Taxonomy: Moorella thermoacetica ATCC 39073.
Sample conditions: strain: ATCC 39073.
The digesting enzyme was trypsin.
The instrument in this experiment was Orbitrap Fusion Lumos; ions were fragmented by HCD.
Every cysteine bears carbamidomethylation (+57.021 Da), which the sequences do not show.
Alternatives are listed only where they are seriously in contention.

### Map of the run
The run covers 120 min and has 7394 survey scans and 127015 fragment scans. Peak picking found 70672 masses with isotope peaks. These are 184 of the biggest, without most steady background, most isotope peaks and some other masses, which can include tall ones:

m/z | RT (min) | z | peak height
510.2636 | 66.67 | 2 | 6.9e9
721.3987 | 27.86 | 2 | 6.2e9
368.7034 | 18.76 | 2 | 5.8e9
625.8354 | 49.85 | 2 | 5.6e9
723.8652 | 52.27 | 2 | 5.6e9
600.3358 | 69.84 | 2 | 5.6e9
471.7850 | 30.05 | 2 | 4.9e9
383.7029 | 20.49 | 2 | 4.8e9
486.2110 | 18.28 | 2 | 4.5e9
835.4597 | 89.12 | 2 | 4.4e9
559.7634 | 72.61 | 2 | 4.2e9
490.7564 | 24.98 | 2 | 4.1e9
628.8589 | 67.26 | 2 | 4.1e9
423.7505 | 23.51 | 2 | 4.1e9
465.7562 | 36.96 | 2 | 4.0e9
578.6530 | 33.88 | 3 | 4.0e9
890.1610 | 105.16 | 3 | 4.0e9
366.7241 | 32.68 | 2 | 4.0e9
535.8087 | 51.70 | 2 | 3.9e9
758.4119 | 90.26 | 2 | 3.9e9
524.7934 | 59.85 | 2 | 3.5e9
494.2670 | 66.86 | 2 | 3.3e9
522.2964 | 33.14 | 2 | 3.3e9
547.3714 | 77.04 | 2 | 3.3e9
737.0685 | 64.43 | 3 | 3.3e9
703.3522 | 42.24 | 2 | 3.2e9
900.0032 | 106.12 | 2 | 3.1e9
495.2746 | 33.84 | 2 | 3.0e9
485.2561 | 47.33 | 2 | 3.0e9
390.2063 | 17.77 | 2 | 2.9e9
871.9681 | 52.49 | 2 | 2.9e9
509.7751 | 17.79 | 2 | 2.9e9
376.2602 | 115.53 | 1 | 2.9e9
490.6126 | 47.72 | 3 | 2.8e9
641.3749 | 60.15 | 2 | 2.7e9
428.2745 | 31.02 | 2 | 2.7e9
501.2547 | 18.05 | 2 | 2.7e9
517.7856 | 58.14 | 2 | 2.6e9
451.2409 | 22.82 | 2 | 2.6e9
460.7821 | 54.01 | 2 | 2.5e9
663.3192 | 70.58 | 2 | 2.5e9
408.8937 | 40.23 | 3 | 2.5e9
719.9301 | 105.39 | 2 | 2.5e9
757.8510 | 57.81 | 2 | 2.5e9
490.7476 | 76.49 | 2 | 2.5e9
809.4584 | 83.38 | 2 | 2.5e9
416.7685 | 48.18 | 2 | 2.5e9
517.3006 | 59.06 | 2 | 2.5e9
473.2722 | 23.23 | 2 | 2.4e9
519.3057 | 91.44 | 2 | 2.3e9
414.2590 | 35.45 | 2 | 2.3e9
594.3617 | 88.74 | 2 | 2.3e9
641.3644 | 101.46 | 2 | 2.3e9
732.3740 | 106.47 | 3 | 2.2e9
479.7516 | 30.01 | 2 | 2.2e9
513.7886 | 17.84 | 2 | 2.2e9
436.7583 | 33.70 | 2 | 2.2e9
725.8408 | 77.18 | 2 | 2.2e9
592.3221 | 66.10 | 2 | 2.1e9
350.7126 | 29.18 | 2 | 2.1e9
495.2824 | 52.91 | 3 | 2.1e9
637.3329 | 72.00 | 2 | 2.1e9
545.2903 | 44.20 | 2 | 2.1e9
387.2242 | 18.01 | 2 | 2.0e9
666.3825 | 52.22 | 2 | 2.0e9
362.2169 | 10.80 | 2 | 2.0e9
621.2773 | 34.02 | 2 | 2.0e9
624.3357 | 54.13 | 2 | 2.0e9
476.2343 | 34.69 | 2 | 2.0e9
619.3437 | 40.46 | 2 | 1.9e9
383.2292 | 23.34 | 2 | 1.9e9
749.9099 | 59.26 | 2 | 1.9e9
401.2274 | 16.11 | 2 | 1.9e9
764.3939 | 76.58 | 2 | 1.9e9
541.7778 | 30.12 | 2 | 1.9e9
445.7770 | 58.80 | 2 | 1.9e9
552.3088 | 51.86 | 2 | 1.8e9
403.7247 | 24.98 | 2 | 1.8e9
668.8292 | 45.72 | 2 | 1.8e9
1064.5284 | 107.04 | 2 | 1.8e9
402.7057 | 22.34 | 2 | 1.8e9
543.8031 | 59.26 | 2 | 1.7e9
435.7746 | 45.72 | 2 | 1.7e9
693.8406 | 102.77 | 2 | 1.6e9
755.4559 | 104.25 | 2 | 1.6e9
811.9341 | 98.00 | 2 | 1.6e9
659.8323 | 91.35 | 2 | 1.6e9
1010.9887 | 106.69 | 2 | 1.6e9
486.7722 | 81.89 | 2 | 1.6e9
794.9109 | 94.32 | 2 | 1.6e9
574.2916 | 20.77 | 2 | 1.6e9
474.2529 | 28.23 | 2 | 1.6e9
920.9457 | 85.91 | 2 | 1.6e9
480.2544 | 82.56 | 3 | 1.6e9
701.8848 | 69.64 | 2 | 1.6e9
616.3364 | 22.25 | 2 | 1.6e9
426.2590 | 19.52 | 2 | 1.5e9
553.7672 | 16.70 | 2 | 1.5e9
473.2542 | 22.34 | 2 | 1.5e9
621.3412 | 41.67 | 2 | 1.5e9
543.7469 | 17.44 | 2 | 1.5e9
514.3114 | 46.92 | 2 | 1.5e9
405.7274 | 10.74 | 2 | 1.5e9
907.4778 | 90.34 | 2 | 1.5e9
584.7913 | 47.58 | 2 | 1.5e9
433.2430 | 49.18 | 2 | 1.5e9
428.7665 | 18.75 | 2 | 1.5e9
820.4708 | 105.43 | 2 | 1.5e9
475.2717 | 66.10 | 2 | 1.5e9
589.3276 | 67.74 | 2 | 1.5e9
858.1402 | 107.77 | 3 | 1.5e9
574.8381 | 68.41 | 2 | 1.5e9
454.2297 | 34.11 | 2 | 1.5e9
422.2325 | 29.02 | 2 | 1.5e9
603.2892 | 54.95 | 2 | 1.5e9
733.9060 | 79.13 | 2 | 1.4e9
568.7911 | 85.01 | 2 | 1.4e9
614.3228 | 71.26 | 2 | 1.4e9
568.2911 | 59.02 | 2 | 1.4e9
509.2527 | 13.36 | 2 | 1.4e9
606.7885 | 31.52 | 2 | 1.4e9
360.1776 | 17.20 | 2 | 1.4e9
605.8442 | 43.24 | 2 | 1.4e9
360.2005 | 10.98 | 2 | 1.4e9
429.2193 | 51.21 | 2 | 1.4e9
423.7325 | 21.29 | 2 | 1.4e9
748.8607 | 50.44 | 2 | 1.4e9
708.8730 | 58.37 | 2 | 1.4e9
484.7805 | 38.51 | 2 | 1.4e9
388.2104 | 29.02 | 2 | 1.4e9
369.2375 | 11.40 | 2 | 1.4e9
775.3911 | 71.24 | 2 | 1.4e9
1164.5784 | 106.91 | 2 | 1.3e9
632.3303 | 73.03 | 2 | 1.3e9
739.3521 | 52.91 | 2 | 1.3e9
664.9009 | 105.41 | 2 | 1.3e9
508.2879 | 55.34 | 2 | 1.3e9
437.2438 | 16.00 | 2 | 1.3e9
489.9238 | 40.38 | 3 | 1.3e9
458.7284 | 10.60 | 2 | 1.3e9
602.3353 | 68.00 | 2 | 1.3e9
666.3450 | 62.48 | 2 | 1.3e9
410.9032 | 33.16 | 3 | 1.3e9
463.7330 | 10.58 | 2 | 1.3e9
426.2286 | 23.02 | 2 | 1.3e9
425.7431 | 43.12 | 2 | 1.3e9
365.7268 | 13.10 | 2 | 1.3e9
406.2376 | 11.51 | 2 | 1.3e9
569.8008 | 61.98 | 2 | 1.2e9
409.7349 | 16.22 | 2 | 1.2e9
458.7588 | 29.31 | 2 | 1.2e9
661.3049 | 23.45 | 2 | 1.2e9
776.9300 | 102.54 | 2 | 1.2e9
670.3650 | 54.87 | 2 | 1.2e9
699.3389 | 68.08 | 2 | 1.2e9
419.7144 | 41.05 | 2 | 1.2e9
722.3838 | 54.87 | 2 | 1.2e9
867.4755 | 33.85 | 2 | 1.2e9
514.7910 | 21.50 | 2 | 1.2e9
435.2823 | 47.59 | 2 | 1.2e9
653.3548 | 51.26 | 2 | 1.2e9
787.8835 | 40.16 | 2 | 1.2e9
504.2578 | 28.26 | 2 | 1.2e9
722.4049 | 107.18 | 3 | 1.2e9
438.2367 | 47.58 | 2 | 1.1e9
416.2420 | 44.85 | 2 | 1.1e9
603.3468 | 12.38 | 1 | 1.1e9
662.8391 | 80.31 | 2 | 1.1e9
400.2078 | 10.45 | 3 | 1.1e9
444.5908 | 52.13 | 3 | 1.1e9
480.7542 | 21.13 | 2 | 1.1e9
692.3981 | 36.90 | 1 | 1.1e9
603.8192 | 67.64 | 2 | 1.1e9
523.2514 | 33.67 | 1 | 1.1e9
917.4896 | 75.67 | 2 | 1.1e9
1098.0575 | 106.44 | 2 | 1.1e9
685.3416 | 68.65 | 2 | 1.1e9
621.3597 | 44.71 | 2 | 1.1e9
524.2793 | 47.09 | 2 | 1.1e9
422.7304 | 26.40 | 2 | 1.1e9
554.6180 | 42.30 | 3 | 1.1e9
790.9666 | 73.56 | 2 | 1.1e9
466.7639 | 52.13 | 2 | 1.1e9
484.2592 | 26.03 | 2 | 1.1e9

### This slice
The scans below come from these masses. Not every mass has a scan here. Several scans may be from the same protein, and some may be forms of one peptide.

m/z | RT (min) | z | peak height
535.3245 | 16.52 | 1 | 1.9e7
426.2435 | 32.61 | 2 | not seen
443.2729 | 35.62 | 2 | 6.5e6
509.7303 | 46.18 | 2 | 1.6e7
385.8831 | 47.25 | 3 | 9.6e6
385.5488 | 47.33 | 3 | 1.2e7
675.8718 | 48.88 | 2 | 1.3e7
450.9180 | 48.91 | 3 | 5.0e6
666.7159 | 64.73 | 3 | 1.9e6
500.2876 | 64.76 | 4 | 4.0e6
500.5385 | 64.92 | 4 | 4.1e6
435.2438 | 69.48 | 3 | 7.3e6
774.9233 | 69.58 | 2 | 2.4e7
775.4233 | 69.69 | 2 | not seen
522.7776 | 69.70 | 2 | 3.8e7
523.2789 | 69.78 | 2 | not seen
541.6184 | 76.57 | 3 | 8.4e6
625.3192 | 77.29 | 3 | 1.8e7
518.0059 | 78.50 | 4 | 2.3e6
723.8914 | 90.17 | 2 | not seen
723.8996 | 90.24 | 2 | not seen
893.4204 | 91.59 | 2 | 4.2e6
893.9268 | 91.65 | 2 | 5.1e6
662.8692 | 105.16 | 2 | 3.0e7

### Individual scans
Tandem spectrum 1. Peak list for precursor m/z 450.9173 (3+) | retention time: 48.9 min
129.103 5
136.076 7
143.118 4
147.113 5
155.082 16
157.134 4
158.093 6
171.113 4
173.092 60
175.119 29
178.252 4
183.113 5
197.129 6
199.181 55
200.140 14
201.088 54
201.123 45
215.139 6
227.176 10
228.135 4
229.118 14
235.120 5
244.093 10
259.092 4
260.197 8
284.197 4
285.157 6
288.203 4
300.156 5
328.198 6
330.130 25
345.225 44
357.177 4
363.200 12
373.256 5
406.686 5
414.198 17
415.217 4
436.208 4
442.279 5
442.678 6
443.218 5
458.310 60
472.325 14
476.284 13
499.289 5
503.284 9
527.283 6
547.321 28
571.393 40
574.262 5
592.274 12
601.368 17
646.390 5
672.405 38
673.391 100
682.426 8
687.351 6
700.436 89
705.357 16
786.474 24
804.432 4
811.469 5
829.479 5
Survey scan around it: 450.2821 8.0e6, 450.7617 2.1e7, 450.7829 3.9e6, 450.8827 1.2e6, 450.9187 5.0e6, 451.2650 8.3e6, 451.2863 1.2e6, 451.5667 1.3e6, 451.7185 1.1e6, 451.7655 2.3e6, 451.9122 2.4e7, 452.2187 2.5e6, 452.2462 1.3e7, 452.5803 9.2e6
Call: HPEVELVALTSR (0.90)
Protein: N-acetyl-gamma-glutamyl-phosphate reductase (argC, Q2RG62)
Peak assignments:
y1+ 175.119
y5+ 547.321
b6+ 705.357
y4+ 476.284
y3+ 363.200
b5+ 592.274
b6-H2O+ 687.351
y1-NH3+ 158.093
y6+ 646.390
b5-H2O+ 574.262
b2+ 235.120
b7+ 804.432
Probably co-isolated: IIGINEIK, 2+, precursor 450.28. Ions: y1+ 147.113, b2+ 227.176, y2+ 260.197, b3+ 284.197, y4+ 503.284, y6+ 673.391, y7+ 786.474

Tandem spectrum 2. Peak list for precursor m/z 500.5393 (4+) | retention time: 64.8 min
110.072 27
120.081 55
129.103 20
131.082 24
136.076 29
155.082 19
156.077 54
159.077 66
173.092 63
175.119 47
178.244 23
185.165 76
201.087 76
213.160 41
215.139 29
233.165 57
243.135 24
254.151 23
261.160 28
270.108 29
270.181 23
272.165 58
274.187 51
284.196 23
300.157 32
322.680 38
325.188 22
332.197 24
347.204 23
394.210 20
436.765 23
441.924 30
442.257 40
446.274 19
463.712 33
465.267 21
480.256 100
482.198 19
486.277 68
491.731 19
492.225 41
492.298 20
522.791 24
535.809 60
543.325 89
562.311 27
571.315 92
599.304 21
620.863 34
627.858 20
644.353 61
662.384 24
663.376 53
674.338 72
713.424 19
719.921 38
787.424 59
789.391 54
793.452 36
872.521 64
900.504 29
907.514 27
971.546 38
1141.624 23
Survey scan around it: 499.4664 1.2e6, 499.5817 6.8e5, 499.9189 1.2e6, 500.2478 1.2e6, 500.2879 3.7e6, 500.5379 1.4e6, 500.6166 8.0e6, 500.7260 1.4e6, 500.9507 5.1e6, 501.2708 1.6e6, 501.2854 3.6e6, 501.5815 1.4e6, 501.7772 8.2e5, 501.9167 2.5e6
Call: AEVIFIALPHGHAVPVATR with an M+1 precursor (0.99)
Protein: N-acetyl-gamma-glutamyl-phosphate reductase (argC, Q2RG62)
Peak assignments:
y11++ 571.315
y5+ 543.325
b2+ 201.087
a2+ 173.092
y5++ 272.165
immonium F 120.081
y13++ 663.376
y1+ 175.119
y14++ 719.921
y15++ 793.452
b3+ 300.157
immonium H 110.072
y9+ 907.514
y11-H2O++ 562.311
int FIA 332.197
y10++ 522.791
y3+ 347.204
y11+ 1141.624
int PHGHAV 599.304
y12++ 627.858
y7+ 713.424
y4+ 446.274

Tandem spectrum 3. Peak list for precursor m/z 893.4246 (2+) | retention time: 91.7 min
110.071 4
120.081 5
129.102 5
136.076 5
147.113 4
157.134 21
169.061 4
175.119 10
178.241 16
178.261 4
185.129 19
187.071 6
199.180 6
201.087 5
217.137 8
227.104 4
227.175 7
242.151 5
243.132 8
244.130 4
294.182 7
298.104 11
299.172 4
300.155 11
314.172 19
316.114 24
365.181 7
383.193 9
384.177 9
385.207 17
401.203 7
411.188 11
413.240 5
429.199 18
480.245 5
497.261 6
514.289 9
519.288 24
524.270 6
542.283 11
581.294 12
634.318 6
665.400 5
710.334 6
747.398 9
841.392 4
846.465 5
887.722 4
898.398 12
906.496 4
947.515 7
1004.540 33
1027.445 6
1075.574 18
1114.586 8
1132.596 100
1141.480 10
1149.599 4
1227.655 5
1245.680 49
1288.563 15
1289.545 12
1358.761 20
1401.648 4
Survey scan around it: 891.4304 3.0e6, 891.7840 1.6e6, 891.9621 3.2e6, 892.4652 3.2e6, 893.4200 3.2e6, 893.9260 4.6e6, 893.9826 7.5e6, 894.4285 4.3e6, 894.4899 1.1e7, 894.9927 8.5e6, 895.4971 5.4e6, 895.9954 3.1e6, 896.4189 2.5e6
Call: ALEAIFNEGMETGEFK (0.99)
Protein: Transcriptional regulator, TetR family (Moth_1903, Q2RH86)
Peak assignments:
a2+ 157.134
b3+ 314.172
b2+ 185.129
b4+ 385.207
y11+ 1288.563
y8+ 898.398
y5+ 581.294
y10+ 1141.480
y2+ 294.182
y9+ 1027.445
y6+ 710.334
y4+ 480.245
y1-H2O+ 129.102
immonium F 120.081
y1+ 147.113
y12+ 1401.648
Probably co-isolated: EGEILIGAGTVLDATTAR, 2+, precursor 893.98. Ions: y1+ 175.119, b2+ 187.071, b3+ 316.114, b4+ 429.199, y5+ 519.288, b5+ 542.283, y6+ 634.318, y7+ 747.398, y8+ 846.465, y9+ 947.515, y10+ 1004.540, y11+ 1075.574, y12+ 1132.596, y13+ 1245.680, y14+ 1358.761

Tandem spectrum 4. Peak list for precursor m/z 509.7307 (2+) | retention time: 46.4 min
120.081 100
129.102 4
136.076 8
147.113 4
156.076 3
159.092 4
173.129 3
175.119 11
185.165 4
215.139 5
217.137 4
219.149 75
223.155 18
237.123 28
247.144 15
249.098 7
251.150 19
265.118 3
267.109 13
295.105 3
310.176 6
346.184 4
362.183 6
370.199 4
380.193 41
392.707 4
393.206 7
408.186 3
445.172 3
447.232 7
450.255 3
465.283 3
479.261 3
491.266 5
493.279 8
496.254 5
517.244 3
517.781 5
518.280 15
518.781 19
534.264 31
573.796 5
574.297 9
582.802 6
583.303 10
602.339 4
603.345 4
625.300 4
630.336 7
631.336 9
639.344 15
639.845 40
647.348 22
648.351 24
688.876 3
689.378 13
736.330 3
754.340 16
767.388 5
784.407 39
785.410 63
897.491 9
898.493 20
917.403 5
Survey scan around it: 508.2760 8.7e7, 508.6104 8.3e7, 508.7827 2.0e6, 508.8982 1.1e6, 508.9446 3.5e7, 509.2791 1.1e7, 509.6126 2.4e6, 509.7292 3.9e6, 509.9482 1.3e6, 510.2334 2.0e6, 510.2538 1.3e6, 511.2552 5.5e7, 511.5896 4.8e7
Call: TYEEWYK (0.90)
Protein: N-acetyl-gamma-glutamyl-phosphate reductase (argC, Q2RG62)
Peak assignments:
a2+ 237.123
y5+ 754.340
immonium Y 136.076
y2+ 310.176
y6+ 917.403
y3+ 496.254
y1-H2O+ 129.102
y4+ 625.300
y1+ 147.113
immonium W 159.092
y5-H2O+ 736.330
b2+ 265.118
Probably co-isolated: FVLEHIHISTGNR, 3+, precursor 508.28. Ions: y1+ 175.119, b2+ 247.144, y3+ 346.184, y4+ 447.232, y5+ 534.264, y6+ 647.348, y7+ 784.407, y8+ 897.491

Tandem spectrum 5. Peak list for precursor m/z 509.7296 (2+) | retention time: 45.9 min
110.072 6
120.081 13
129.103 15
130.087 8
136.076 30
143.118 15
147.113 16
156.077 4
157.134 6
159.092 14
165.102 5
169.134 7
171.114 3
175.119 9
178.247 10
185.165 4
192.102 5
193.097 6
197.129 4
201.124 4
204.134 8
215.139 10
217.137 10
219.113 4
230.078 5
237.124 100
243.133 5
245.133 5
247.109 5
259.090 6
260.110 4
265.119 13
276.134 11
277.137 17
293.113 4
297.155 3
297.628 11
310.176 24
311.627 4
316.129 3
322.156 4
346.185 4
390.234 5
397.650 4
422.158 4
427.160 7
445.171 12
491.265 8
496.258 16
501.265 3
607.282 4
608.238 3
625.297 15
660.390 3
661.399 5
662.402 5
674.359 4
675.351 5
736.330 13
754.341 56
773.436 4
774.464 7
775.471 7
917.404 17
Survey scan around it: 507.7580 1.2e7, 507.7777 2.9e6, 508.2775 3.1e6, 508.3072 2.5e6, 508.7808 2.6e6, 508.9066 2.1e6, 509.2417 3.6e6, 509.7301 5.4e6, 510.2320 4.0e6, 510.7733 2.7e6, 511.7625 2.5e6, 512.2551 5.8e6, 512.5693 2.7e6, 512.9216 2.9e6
The same precursor as scan 4. The peaks in common include that scan's b2+, y1+, y2+, y3+, y4+, y5+ and y6+.
Call: TYEEWYK (0.99)
Protein: N-acetyl-gamma-glutamyl-phosphate reductase (argC, Q2RG62)
Peak assignments:
a2+ 237.124
y5+ 754.341
immonium Y 136.076
y2+ 310.176
y6+ 917.404
y1+ 147.113
y3+ 496.258
y4+ 625.297
y1-H2O+ 129.103
immonium W 159.092
y5-H2O+ 736.330
b2+ 265.119
int EEW 445.171
y1-NH3+ 130.087
int EEW-H2O 427.160
int EE 259.090
b2-H2O+ 247.109
y4-H2O+ 607.282
int YEE 422.158
int YE 293.113
int EW 316.129
int YEEW 608.238

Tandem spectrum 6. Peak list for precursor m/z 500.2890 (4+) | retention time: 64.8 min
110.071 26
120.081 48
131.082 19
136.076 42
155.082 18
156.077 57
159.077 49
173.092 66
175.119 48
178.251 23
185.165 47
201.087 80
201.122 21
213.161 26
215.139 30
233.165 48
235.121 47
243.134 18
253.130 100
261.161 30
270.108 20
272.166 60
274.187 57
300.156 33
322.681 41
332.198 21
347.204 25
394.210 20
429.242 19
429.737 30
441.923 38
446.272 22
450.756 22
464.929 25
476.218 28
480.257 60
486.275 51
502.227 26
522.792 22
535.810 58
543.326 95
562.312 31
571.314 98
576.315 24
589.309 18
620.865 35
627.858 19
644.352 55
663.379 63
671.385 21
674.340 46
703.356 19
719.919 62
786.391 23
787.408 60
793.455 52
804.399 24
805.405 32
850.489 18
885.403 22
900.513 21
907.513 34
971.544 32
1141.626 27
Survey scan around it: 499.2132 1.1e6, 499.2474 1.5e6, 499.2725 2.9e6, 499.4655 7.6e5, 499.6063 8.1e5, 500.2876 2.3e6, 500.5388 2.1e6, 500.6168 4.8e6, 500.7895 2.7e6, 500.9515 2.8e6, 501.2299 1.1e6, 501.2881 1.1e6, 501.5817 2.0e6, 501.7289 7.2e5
Call: AEVIFIALPHGHAVPVATR (0.99)
Protein: N-acetyl-gamma-glutamyl-phosphate reductase (argC, Q2RG62)
Peak assignments:
y11++ 571.314
y5+ 543.326
b2+ 201.087
a2+ 173.092
y13++ 663.379
y14++ 719.919
y5++ 272.166
y15++ 793.455
y1+ 175.119
immonium F 120.081
y9+ 907.513
b3+ 300.156
y11-H2O++ 562.312
y11+ 1141.626
immonium H 110.071
y3+ 347.204
y4+ 446.272
y10++ 522.792
int FIA 332.198
y12++ 627.858
b12+++ 429.242
y8+ 850.489

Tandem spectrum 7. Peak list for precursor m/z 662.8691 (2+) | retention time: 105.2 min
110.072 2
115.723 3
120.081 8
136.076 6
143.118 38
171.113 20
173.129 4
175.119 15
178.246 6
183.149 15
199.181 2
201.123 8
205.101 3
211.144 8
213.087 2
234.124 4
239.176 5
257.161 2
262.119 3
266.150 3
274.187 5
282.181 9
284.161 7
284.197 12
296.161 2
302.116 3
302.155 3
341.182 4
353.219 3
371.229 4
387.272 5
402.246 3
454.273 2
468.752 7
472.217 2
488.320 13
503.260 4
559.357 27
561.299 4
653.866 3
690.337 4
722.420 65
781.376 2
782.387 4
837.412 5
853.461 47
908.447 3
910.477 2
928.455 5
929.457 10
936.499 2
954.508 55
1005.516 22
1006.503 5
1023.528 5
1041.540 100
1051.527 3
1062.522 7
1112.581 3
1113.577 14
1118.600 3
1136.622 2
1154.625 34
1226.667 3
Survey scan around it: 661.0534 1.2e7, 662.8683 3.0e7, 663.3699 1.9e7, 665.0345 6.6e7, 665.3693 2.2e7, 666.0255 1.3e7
Call: GILSTMYATLVR (0.99)
Protein: N-acetyl-gamma-glutamyl-phosphate reductase (argC, Q2RG62)
Peak assignments:
y9+ 1041.540
y6+ 722.420
y8+ 954.508
y7+ 853.461
a2+ 143.118
y10+ 1154.625
y5+ 559.357
b2+ 171.113
y1+ 175.119
y4+ 488.320
b3+ 284.197
int LS 201.123
y8-H2O++ 468.752
immonium Y 136.076
y9-H2O+ 1023.528
b8+ 837.412
y2+ 274.187
y3+ 387.272
int LS-CO 173.129
b4+ 371.229
precursor-H2O++ 653.866
b4-H2O+ 353.219
y10-H2O+ 1136.622
y8-H2O+ 936.499
y2-NH3+ 257.161

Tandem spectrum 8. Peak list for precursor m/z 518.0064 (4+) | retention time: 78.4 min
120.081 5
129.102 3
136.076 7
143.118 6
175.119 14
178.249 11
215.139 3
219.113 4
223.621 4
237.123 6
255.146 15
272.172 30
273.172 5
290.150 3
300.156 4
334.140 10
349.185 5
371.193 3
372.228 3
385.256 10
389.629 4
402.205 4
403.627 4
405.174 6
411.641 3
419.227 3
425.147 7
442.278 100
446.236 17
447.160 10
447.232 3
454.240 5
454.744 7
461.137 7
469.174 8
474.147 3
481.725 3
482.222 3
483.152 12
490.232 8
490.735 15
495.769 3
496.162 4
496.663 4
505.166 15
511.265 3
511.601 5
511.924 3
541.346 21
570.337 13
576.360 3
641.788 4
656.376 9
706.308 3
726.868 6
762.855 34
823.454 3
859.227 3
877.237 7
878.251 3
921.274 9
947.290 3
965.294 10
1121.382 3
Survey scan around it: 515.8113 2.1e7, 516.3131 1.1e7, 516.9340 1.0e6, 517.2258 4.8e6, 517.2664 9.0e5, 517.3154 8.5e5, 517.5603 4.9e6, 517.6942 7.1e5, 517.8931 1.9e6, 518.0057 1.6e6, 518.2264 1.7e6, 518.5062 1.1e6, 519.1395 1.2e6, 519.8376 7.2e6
Call: no reliable match

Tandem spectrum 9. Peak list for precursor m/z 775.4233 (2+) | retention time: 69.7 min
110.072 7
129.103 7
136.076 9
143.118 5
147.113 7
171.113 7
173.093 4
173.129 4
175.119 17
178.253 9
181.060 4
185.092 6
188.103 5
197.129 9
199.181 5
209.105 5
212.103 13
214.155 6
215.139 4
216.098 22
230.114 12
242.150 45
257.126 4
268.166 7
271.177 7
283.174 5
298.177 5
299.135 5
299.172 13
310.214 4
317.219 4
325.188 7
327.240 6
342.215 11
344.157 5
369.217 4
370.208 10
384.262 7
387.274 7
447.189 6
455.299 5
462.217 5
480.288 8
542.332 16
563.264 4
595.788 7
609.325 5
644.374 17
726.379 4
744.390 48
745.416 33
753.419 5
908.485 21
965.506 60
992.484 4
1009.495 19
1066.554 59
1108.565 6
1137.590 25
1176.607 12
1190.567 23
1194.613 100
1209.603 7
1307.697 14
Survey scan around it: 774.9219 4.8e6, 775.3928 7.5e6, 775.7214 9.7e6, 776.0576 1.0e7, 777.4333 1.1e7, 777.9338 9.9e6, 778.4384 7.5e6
Call: AGIIGATGYTGAELVR with an M+1 precursor (0.99)
Protein: N-acetyl-gamma-glutamyl-phosphate reductase (argC, Q2RG62)
Peak assignments:
y12+ 1194.613
y9+ 965.506
y10+ 1066.554
b3+ 242.150
y7+ 745.416
y11+ 1137.590
y8+ 908.485
y6+ 644.374
y1+ 175.119
y13+ 1307.697
int GAT-H2O 212.103
y12-H2O+ 1176.607
int GAT 230.114
immonium Y 136.076
y3+ 387.274
int GI 171.113
a3+ 214.155
int GI-CO 143.118
int AT 173.093

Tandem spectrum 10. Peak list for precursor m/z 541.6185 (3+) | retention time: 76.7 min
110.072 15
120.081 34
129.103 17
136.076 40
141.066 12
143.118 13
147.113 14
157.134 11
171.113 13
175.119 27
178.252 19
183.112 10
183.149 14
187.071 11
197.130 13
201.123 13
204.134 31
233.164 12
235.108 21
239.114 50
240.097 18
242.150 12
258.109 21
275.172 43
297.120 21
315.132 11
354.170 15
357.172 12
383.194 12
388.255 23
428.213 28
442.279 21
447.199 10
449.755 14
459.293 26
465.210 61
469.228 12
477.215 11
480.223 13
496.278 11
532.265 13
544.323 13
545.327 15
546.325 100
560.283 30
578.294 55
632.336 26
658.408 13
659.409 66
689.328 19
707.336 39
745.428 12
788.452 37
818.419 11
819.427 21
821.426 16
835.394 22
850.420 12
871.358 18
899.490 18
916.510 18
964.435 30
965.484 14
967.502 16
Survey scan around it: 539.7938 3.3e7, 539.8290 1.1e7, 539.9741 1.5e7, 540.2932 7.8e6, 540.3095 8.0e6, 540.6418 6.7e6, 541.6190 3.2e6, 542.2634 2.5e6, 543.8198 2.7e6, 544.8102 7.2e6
Call: HTPEIEQELSALAGK (0.99)
Protein: N-acetyl-gamma-glutamyl-phosphate reductase (argC, Q2RG62)
Peak assignments:
y6+ 546.325
y7+ 659.409
b4+ 465.210
b5+ 578.294
b2+ 239.114
y3+ 275.172
b6+ 707.336
y8+ 788.452
y2+ 204.134
b8+ 964.435
b5-H2O+ 560.283
y5+ 459.293
y4+ 388.255
b7+ 835.394
int EQ 258.109
b6-H2O+ 689.328
y9-NH3+ 899.490
y9+ 916.510
int EQ-H2O 240.097
y1-H2O+ 129.103
b6++ 354.170
immonium H 110.072
y9-H2O++ 449.755
y1+ 147.113
int LS 201.123
int LAG 242.150
int PEIE 469.228
b4-H2O+ 447.199
int LS-H2O 183.112

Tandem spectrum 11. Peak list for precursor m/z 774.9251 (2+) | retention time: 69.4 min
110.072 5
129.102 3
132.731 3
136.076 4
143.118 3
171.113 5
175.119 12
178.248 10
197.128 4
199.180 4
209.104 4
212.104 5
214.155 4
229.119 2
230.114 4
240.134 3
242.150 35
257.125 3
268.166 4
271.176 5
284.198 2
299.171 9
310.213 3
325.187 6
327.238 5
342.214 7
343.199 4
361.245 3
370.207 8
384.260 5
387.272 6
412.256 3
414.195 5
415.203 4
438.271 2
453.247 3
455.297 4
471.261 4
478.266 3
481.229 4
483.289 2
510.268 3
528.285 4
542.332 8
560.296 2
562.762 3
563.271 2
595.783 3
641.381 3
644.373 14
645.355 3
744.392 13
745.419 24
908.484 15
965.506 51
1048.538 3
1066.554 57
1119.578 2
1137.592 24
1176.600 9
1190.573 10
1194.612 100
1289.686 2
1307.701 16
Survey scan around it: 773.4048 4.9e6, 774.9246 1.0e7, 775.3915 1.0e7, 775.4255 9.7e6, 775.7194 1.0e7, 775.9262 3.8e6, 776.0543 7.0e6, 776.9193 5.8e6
Call: AGIIGATGYTGAELVR (0.99)
Protein: N-acetyl-gamma-glutamyl-phosphate reductase (argC, Q2RG62)
Peak assignments:
y12+ 1194.612
y10+ 1066.554
y9+ 965.506
b3+ 242.150
y11+ 1137.592
y7+ 745.419
y13+ 1307.701
y8+ 908.484
y6+ 644.373
y1+ 175.119
y12-H2O+ 1176.600
y3+ 387.272
int GAT-H2O 212.104
a5+ 384.260
int GI 171.113
immonium Y 136.076
a6+ 455.297
a3+ 214.155
int GAT 230.114
int IGAT 343.199
y10-H2O+ 1048.538
int GI-CO 143.118
b5+ 412.256
int GII 284.198
y11-H2O+ 1119.578
y13-H2O+ 1289.686
y11-H2O++ 560.296
b6+ 483.289

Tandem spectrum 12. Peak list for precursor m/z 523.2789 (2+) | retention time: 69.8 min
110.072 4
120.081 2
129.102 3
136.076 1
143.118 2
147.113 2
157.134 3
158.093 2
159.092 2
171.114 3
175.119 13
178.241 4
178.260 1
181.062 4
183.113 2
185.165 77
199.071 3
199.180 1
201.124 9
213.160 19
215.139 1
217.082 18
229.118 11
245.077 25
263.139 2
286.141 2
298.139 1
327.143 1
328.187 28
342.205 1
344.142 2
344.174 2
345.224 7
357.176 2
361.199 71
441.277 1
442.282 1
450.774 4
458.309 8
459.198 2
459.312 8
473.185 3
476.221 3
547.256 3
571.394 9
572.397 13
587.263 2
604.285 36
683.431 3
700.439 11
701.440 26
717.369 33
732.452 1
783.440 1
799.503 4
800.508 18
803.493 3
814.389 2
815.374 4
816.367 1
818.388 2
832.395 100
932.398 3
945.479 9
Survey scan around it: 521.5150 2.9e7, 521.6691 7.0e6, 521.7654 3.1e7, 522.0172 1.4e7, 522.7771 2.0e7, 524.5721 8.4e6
Call: VIDLGADWR with an M+1 precursor (0.99)
Protein: N-acetyl-gamma-glutamyl-phosphate reductase (argC, Q2RG62)
Peak assignments:
y7+ 832.395
a2+ 185.165
y2+ 361.199
y5+ 604.285
y6+ 717.369
b3+ 328.187
b2+ 213.160
y1+ 175.119
int ID 229.118
int ID-CO 201.124
y8+ 945.479
y7-NH3+ 815.374
y3+ 476.221
int LG 171.114
y2-NH3+ 344.174
y1-NH3+ 158.093
int DLG 286.141
y3-NH3+ 459.198
y7-H2O+ 814.389
y5-NH3+ 587.263
immonium W 159.092
int DLGA 357.176
int LG-CO 143.118
int IDL 342.205

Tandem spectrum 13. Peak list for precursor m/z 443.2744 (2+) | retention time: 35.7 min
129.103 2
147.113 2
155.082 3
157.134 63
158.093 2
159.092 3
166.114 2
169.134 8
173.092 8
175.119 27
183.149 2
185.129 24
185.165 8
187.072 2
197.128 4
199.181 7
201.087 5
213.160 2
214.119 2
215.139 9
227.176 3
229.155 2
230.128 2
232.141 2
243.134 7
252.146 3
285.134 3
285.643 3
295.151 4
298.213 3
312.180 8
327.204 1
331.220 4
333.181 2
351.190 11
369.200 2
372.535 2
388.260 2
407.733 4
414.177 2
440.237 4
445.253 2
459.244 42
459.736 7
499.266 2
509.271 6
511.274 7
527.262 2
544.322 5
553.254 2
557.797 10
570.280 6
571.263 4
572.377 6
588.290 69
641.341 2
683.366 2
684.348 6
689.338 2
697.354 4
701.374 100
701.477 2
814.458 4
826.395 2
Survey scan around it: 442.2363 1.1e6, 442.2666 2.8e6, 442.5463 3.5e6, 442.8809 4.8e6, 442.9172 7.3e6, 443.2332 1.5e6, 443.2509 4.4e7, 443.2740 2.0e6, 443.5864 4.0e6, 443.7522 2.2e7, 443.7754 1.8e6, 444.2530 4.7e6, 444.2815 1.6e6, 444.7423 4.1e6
Call: EAILAAAVK (0.90)
Protein: Transcriptional regulator, TetR family (Moth_1903, Q2RH86)
Peak assignments:
a2+ 173.092
y6+ 572.377
b2+ 201.087
y1+ 147.113
y4+ 388.260
y1-H2O+ 129.103
y2-NH3+ 229.155

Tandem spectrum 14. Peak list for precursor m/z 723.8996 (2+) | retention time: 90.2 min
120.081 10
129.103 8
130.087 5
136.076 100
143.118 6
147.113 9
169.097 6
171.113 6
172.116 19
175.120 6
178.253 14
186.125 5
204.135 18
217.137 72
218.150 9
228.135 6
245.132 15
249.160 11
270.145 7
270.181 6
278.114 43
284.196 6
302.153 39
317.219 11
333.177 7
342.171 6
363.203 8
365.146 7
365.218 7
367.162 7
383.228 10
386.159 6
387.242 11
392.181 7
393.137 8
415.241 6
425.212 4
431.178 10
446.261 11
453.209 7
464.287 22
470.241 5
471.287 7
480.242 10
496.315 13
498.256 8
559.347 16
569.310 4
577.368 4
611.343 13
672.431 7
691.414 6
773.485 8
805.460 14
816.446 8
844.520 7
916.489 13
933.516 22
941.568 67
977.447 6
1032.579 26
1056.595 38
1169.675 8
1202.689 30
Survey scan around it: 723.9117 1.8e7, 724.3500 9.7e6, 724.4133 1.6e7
Call: GGYIDPATIIIDAK (0.99)
Protein: N-acetyl-gamma-glutamyl-phosphate reductase (argC, Q2RG62)
Peak assignments:
immonium Y 136.076
y9+ 941.568
b3+ 278.114
y10+ 1056.595
y5+ 559.347
int PATII 496.315
y7++ 387.242
y4+ 446.261
int PATI 383.228
y2+ 218.150
y1+ 147.113
y7+ 773.485
y1-H2O+ 129.103
y11+ 1169.675
y3+ 333.177
y8+ 844.520
y9++ 471.287
y6+ 672.431
int PAT 270.145
int YID 392.181
y1-NH3+ 130.087

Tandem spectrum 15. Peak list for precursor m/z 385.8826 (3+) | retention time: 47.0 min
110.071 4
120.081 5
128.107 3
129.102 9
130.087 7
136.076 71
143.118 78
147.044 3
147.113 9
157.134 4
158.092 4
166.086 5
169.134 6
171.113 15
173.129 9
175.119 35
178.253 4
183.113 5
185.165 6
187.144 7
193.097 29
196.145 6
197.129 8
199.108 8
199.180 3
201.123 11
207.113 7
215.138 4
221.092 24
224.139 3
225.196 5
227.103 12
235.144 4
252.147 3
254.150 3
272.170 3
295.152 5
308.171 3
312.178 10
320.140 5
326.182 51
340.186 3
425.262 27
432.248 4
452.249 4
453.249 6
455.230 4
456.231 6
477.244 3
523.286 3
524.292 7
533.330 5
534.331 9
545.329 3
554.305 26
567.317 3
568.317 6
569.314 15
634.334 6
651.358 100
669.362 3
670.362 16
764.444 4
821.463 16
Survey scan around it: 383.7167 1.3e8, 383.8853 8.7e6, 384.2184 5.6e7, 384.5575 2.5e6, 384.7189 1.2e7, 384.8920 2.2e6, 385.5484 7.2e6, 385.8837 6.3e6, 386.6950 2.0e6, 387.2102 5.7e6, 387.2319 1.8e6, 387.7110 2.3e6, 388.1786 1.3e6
Call: AVYGLPEIHR with an M+1 precursor (0.99)
Protein: N-acetyl-gamma-glutamyl-phosphate reductase (argC, Q2RG62)
Peak assignments:
y5+ 651.358
a2+ 143.118
immonium Y 136.076
y5++ 326.182
y1+ 175.119
int YG-CO 193.097
y3+ 425.262
y4+ 554.305
int YG 221.092
y7+ 821.463
b2+ 171.113
int PE 227.103
y2+ 312.178
int PE-CO 199.108
y5-NH3+ 634.334
y2-NH3+ 295.152
y6+ 764.444
y1-NH3+ 158.092
immonium H 110.071
int PEIH 477.244
int LPE 340.186

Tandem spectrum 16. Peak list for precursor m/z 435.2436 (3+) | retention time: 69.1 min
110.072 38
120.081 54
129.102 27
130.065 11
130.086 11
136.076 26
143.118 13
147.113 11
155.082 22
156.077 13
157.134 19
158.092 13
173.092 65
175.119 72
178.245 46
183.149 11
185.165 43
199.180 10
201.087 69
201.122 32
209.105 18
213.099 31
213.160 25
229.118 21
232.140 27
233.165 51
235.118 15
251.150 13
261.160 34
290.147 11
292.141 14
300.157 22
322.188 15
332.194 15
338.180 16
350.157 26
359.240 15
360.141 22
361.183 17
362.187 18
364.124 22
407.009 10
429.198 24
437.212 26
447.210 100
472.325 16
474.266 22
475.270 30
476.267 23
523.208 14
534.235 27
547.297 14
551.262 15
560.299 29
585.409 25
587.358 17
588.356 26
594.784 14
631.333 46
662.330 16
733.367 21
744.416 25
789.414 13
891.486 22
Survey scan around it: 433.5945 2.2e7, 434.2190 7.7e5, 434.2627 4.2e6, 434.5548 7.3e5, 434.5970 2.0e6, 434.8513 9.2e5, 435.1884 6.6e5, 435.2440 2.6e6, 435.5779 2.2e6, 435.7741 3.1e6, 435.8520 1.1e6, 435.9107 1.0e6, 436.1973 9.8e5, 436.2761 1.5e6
Against scan 6, the neutral mass is about 694.42 Da lighter. The peaks in common include that scan's b2+ and b3+. Shifted by that mass: that scan's y8+ to 156.077 (y1+ here), y9+ to 213.099 (y2+ here), y11+ to 447.210 (y4+ here).
Call: AEVIFIALPHGH (0.99)
Protein: N-acetyl-gamma-glutamyl-phosphate reductase (argC, Q2RG62)
Peak assignments:
y4+ 447.210
b2+ 201.087
a2+ 173.092
immonium F 120.081
y6+ 631.333
immonium H 110.072
y2+ 213.099
y3+ 350.157
y4-H2O+ 429.198
b3+ 300.157
y8+ 891.486
int PHG 292.141
y1+ 156.077

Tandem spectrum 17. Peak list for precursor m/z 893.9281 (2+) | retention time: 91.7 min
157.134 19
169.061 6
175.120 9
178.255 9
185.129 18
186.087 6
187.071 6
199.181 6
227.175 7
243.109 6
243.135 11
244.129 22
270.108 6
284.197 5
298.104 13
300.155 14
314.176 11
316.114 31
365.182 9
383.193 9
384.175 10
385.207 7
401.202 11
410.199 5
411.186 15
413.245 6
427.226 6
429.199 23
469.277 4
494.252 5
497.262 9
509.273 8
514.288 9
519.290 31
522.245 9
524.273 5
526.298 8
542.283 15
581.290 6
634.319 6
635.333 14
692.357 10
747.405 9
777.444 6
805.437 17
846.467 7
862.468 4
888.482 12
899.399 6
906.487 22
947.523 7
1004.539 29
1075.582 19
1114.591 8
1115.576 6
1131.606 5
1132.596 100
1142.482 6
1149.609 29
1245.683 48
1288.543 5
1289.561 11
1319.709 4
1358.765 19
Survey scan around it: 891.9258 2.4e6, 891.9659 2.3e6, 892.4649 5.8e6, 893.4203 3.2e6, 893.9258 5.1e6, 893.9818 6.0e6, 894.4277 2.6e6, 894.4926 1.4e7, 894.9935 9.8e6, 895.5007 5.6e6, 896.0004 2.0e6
Call: ALEAIFNEGMETGEFK with an M+1 precursor (0.55)
Protein: Transcriptional regulator, TetR family (Moth_1903, Q2RH86), if the peptide is right
Peak assignments:
a2+ 157.134
b2+ 185.129
b12-NH3+ 1289.561
b3+ 314.176
b4+ 385.207
y5+ 581.290
y11+ 1288.543

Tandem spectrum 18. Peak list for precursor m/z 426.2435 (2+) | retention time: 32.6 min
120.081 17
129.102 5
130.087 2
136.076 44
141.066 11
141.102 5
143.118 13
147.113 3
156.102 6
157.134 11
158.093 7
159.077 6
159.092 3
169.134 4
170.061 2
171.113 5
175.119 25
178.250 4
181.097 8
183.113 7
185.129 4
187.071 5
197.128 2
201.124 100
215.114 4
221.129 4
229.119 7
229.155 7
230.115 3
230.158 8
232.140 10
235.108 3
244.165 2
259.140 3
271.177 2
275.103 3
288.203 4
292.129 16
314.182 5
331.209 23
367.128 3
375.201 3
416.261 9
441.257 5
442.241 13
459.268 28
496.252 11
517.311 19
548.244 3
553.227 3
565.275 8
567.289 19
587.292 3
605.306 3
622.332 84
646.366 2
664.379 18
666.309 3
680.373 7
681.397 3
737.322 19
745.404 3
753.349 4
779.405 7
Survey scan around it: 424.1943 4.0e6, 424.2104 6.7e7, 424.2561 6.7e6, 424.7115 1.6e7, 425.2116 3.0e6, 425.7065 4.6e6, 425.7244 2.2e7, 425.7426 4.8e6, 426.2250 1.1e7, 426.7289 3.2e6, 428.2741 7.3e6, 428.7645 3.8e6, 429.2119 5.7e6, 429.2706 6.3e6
Call: GIIAGYTR with an M+1 precursor (0.70)
Protein: Transcriptional regulator, TetR family (Moth_1903, Q2RH86), if the peptide is right
Peak assignments:
immonium Y 136.076
y1+ 175.119
y5+ 567.289
a2+ 143.118
y4+ 496.252
y6+ 680.373
y1-NH3+ 158.093
b2+ 171.113
y2-NH3+ 259.140

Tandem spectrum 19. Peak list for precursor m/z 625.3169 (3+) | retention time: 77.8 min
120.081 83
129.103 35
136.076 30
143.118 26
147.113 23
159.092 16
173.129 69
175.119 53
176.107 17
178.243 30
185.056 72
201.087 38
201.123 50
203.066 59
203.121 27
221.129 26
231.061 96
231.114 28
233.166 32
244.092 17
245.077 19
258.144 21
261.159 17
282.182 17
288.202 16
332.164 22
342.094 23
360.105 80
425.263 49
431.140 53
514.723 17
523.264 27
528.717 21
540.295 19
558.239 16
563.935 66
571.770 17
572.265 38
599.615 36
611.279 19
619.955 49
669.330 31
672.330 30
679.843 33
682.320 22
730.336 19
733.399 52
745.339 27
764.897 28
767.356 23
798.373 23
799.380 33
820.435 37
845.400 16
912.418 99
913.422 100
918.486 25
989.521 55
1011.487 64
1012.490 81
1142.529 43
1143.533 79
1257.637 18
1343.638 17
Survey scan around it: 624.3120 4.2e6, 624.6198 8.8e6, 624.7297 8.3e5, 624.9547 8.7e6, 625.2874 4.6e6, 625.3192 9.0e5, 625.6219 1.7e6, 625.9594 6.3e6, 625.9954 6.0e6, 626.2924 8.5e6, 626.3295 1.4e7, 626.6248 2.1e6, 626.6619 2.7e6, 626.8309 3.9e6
Call: LDDGIDPREQGQPIYR with an M+2 precursor (0.75)
Protein: Transcriptional regulator, TetR family (Moth_1903, Q2RH86), if the peptide is right
Peak assignments:
y1+ 175.119
y6+ 733.399
a2+ 201.123
y11++ 679.843
immonium Y 136.076
y13++ 764.897

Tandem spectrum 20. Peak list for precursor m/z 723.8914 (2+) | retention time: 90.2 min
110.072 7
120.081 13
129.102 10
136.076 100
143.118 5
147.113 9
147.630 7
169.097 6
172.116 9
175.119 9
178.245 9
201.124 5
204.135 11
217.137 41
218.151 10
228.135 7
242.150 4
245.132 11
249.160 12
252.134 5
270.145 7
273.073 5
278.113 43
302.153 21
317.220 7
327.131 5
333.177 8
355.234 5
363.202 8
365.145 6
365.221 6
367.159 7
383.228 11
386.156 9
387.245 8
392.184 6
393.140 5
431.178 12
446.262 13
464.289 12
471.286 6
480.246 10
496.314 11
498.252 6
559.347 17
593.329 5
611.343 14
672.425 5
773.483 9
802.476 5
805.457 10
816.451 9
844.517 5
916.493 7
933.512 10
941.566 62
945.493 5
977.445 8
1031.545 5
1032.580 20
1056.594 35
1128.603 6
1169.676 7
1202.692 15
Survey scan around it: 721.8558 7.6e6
Same precursor as scan 14 and at about the same time. Recurring here: scan 14's y6+, y7+, y7++, y8+, y9+, y9++, y10+ and y11+.
Call: GGYIDPATIIIDAK (0.90)
Protein: N-acetyl-gamma-glutamyl-phosphate reductase (argC, Q2RG62)
Peak assignments:
immonium Y 136.076
y9+ 941.566
b3+ 278.113
y10+ 1056.594
y5+ 559.347
y4+ 446.262
int PATII 496.314
int PATI 383.228
y2+ 218.151
y1-H2O+ 129.102
y7+ 773.483
y1+ 147.113
y3+ 333.177
y7++ 387.245
y11+ 1169.676
int PAT 270.145
y9++ 471.286
int PA 169.097
int YID 392.184
y2-NH3+ 201.124
y8+ 844.517
int PAT-H2O 252.134
y6+ 672.425

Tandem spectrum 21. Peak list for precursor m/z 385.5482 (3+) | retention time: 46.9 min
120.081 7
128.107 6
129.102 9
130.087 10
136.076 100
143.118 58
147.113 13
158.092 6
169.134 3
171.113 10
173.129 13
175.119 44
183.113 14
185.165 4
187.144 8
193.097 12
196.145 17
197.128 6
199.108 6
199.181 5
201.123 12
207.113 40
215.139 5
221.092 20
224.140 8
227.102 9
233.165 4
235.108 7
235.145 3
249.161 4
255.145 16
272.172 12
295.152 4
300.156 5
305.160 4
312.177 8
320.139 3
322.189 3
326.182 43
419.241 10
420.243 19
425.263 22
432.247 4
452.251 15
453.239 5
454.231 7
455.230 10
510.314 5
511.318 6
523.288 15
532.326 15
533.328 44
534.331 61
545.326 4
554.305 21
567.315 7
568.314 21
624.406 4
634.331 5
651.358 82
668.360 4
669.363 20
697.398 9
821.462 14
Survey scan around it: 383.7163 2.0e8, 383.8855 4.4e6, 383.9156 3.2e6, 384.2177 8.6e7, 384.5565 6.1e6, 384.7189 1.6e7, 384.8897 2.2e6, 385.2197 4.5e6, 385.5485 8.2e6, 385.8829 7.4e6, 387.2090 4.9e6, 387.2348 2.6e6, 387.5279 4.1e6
Call: AVYGLPEIHR (0.99)
Protein: N-acetyl-gamma-glutamyl-phosphate reductase (argC, Q2RG62)
Peak assignments:
immonium Y 136.076
y5+ 651.358
a2+ 143.118
y1+ 175.119
y5++ 326.182
y3+ 425.263
y4+ 554.305
int YG 221.092
y7+ 821.462
int YG-CO 193.097
b2+ 171.113
int PE 227.102
y2+ 312.177
int PE-CO 199.108
y1-NH3+ 158.092
y5-NH3+ 634.331
y2-NH3+ 295.152

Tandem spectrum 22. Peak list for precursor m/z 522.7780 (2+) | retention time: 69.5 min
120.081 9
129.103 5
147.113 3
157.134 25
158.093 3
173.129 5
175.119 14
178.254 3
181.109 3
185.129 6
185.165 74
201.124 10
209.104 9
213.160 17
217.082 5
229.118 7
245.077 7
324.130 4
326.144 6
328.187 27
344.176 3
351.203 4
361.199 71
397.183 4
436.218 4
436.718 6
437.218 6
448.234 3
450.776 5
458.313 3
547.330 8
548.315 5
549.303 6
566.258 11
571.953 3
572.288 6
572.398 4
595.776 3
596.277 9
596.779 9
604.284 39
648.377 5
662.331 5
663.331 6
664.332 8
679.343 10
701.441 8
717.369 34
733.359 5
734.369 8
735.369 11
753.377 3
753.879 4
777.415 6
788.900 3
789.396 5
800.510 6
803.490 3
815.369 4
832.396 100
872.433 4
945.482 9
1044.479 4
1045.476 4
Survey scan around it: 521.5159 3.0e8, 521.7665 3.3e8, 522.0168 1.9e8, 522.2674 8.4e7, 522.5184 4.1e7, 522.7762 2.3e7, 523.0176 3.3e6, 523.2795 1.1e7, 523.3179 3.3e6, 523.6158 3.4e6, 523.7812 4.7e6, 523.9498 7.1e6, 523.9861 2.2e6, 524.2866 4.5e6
Call: VIDLGADWR (0.99)
Protein: N-acetyl-gamma-glutamyl-phosphate reductase (argC, Q2RG62)
Peak assignments:
y7+ 832.396
a2+ 185.165
y2+ 361.199
y5+ 604.284
y6+ 717.369
b3+ 328.187
b2+ 213.160
y1+ 175.119
int ID-CO 201.124
y8+ 945.482
int ID 229.118
y7-NH3+ 815.369
y1-NH3+ 158.093
y2-NH3+ 344.176

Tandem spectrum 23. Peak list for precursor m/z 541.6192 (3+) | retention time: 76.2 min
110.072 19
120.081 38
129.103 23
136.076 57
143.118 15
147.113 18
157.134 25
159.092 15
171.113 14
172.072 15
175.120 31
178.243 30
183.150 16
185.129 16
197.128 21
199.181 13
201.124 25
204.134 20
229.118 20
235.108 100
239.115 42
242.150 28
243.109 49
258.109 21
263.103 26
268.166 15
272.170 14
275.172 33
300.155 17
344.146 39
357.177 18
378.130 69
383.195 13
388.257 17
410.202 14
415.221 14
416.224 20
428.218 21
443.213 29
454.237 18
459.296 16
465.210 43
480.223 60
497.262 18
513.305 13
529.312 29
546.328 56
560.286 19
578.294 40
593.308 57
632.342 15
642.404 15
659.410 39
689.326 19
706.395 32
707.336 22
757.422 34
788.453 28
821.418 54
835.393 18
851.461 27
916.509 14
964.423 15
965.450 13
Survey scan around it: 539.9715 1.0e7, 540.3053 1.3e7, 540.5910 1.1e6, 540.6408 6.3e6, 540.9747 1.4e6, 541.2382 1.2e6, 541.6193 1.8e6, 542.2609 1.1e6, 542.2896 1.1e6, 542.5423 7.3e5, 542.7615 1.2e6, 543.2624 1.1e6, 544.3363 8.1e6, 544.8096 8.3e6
Same precursor as scan 10 and at about the same time. The peaks in common include that scan's y2+, y3+, y4+, y5+, y6+, y7+, y8+ and y9+.
Call: HTPEIEQELSALAGK (0.99)
Protein: N-acetyl-gamma-glutamyl-phosphate reductase (argC, Q2RG62)
Peak assignments:
y6+ 546.328
b4+ 465.210
b2+ 239.115
b5+ 578.294
y7+ 659.410
y3+ 275.172
int LAG 242.150
y8+ 788.453
y1-H2O+ 129.103
b6+ 707.336
y2+ 204.134
immonium H 110.072
b5-H2O+ 560.286
b6-H2O+ 689.326
y1+ 147.113
b7+ 835.393
y4+ 388.257
y5+ 459.296
y9+ 916.509

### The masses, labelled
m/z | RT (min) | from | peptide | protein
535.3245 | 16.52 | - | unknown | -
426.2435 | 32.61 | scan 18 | GIIAGYTR with an M+1 precursor (uncertain) | Transcriptional regulator, TetR family (Q2RH86), if the peptide is right
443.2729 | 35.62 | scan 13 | EAILAAAVK | Transcriptional regulator, TetR family (Q2RH86)
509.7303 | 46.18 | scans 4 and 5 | TYEEWYK | argC
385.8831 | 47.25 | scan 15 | AVYGLPEIHR with an M+1 precursor | argC
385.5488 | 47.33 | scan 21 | AVYGLPEIHR | argC
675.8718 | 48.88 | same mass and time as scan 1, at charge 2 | HPEVELVALTSR | argC
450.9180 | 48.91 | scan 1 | HPEVELVALTSR | argC
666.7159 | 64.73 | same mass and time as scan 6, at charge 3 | AEVIFIALPHGHAVPVATR | argC
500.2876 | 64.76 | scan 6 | AEVIFIALPHGHAVPVATR | argC
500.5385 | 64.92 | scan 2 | AEVIFIALPHGHAVPVATR with an M+1 precursor | argC
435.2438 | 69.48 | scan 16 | AEVIFIALPHGH | argC
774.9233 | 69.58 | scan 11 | AGIIGATGYTGAELVR | argC
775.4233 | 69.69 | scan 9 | AGIIGATGYTGAELVR with an M+1 precursor | argC
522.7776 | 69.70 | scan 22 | VIDLGADWR | argC
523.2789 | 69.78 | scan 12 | VIDLGADWR with an M+1 precursor | argC
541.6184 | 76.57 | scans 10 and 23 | HTPEIEQELSALAGK | argC
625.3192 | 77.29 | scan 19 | LDDGIDPREQGQPIYR with an M+2 precursor (uncertain) | Transcriptional regulator, TetR family (Q2RH86), if the peptide is right
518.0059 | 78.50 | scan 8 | unknown | -
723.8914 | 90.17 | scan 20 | GGYIDPATIIIDAK | argC
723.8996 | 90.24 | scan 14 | GGYIDPATIIIDAK | argC
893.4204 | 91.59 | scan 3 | ALEAIFNEGMETGEFK | Transcriptional regulator, TetR family (Q2RH86)
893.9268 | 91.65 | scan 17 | ALEAIFNEGMETGEFK with an M+1 precursor (uncertain) | Transcriptional regulator, TetR family (Q2RH86), if the peptide is right
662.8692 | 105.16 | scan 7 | GILSTMYATLVR | argC

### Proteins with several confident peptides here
- Scans 1, 2, 4, 5, 6, 7, 9, 10, 11, 12, 14, 15, 16, 20, 21, 22 and 23: 10 peptides of N-acetyl-gamma-glutamyl-phosphate reductase (argC, Q2RG62). These scans cover residues 4-19, 24-35, 69-87, 95-103, 109-115, 127-136, 165-178, 211-225 and 241-252 of its 346 residues.
- Scans 3 and 13: 2 peptides of Transcriptional regulator, TetR family (Moth_1903, Q2RH86). These scans cover residues 54-62 and 134-149 of its 197 residues. Scans 17, 18 and 19 may belong here too.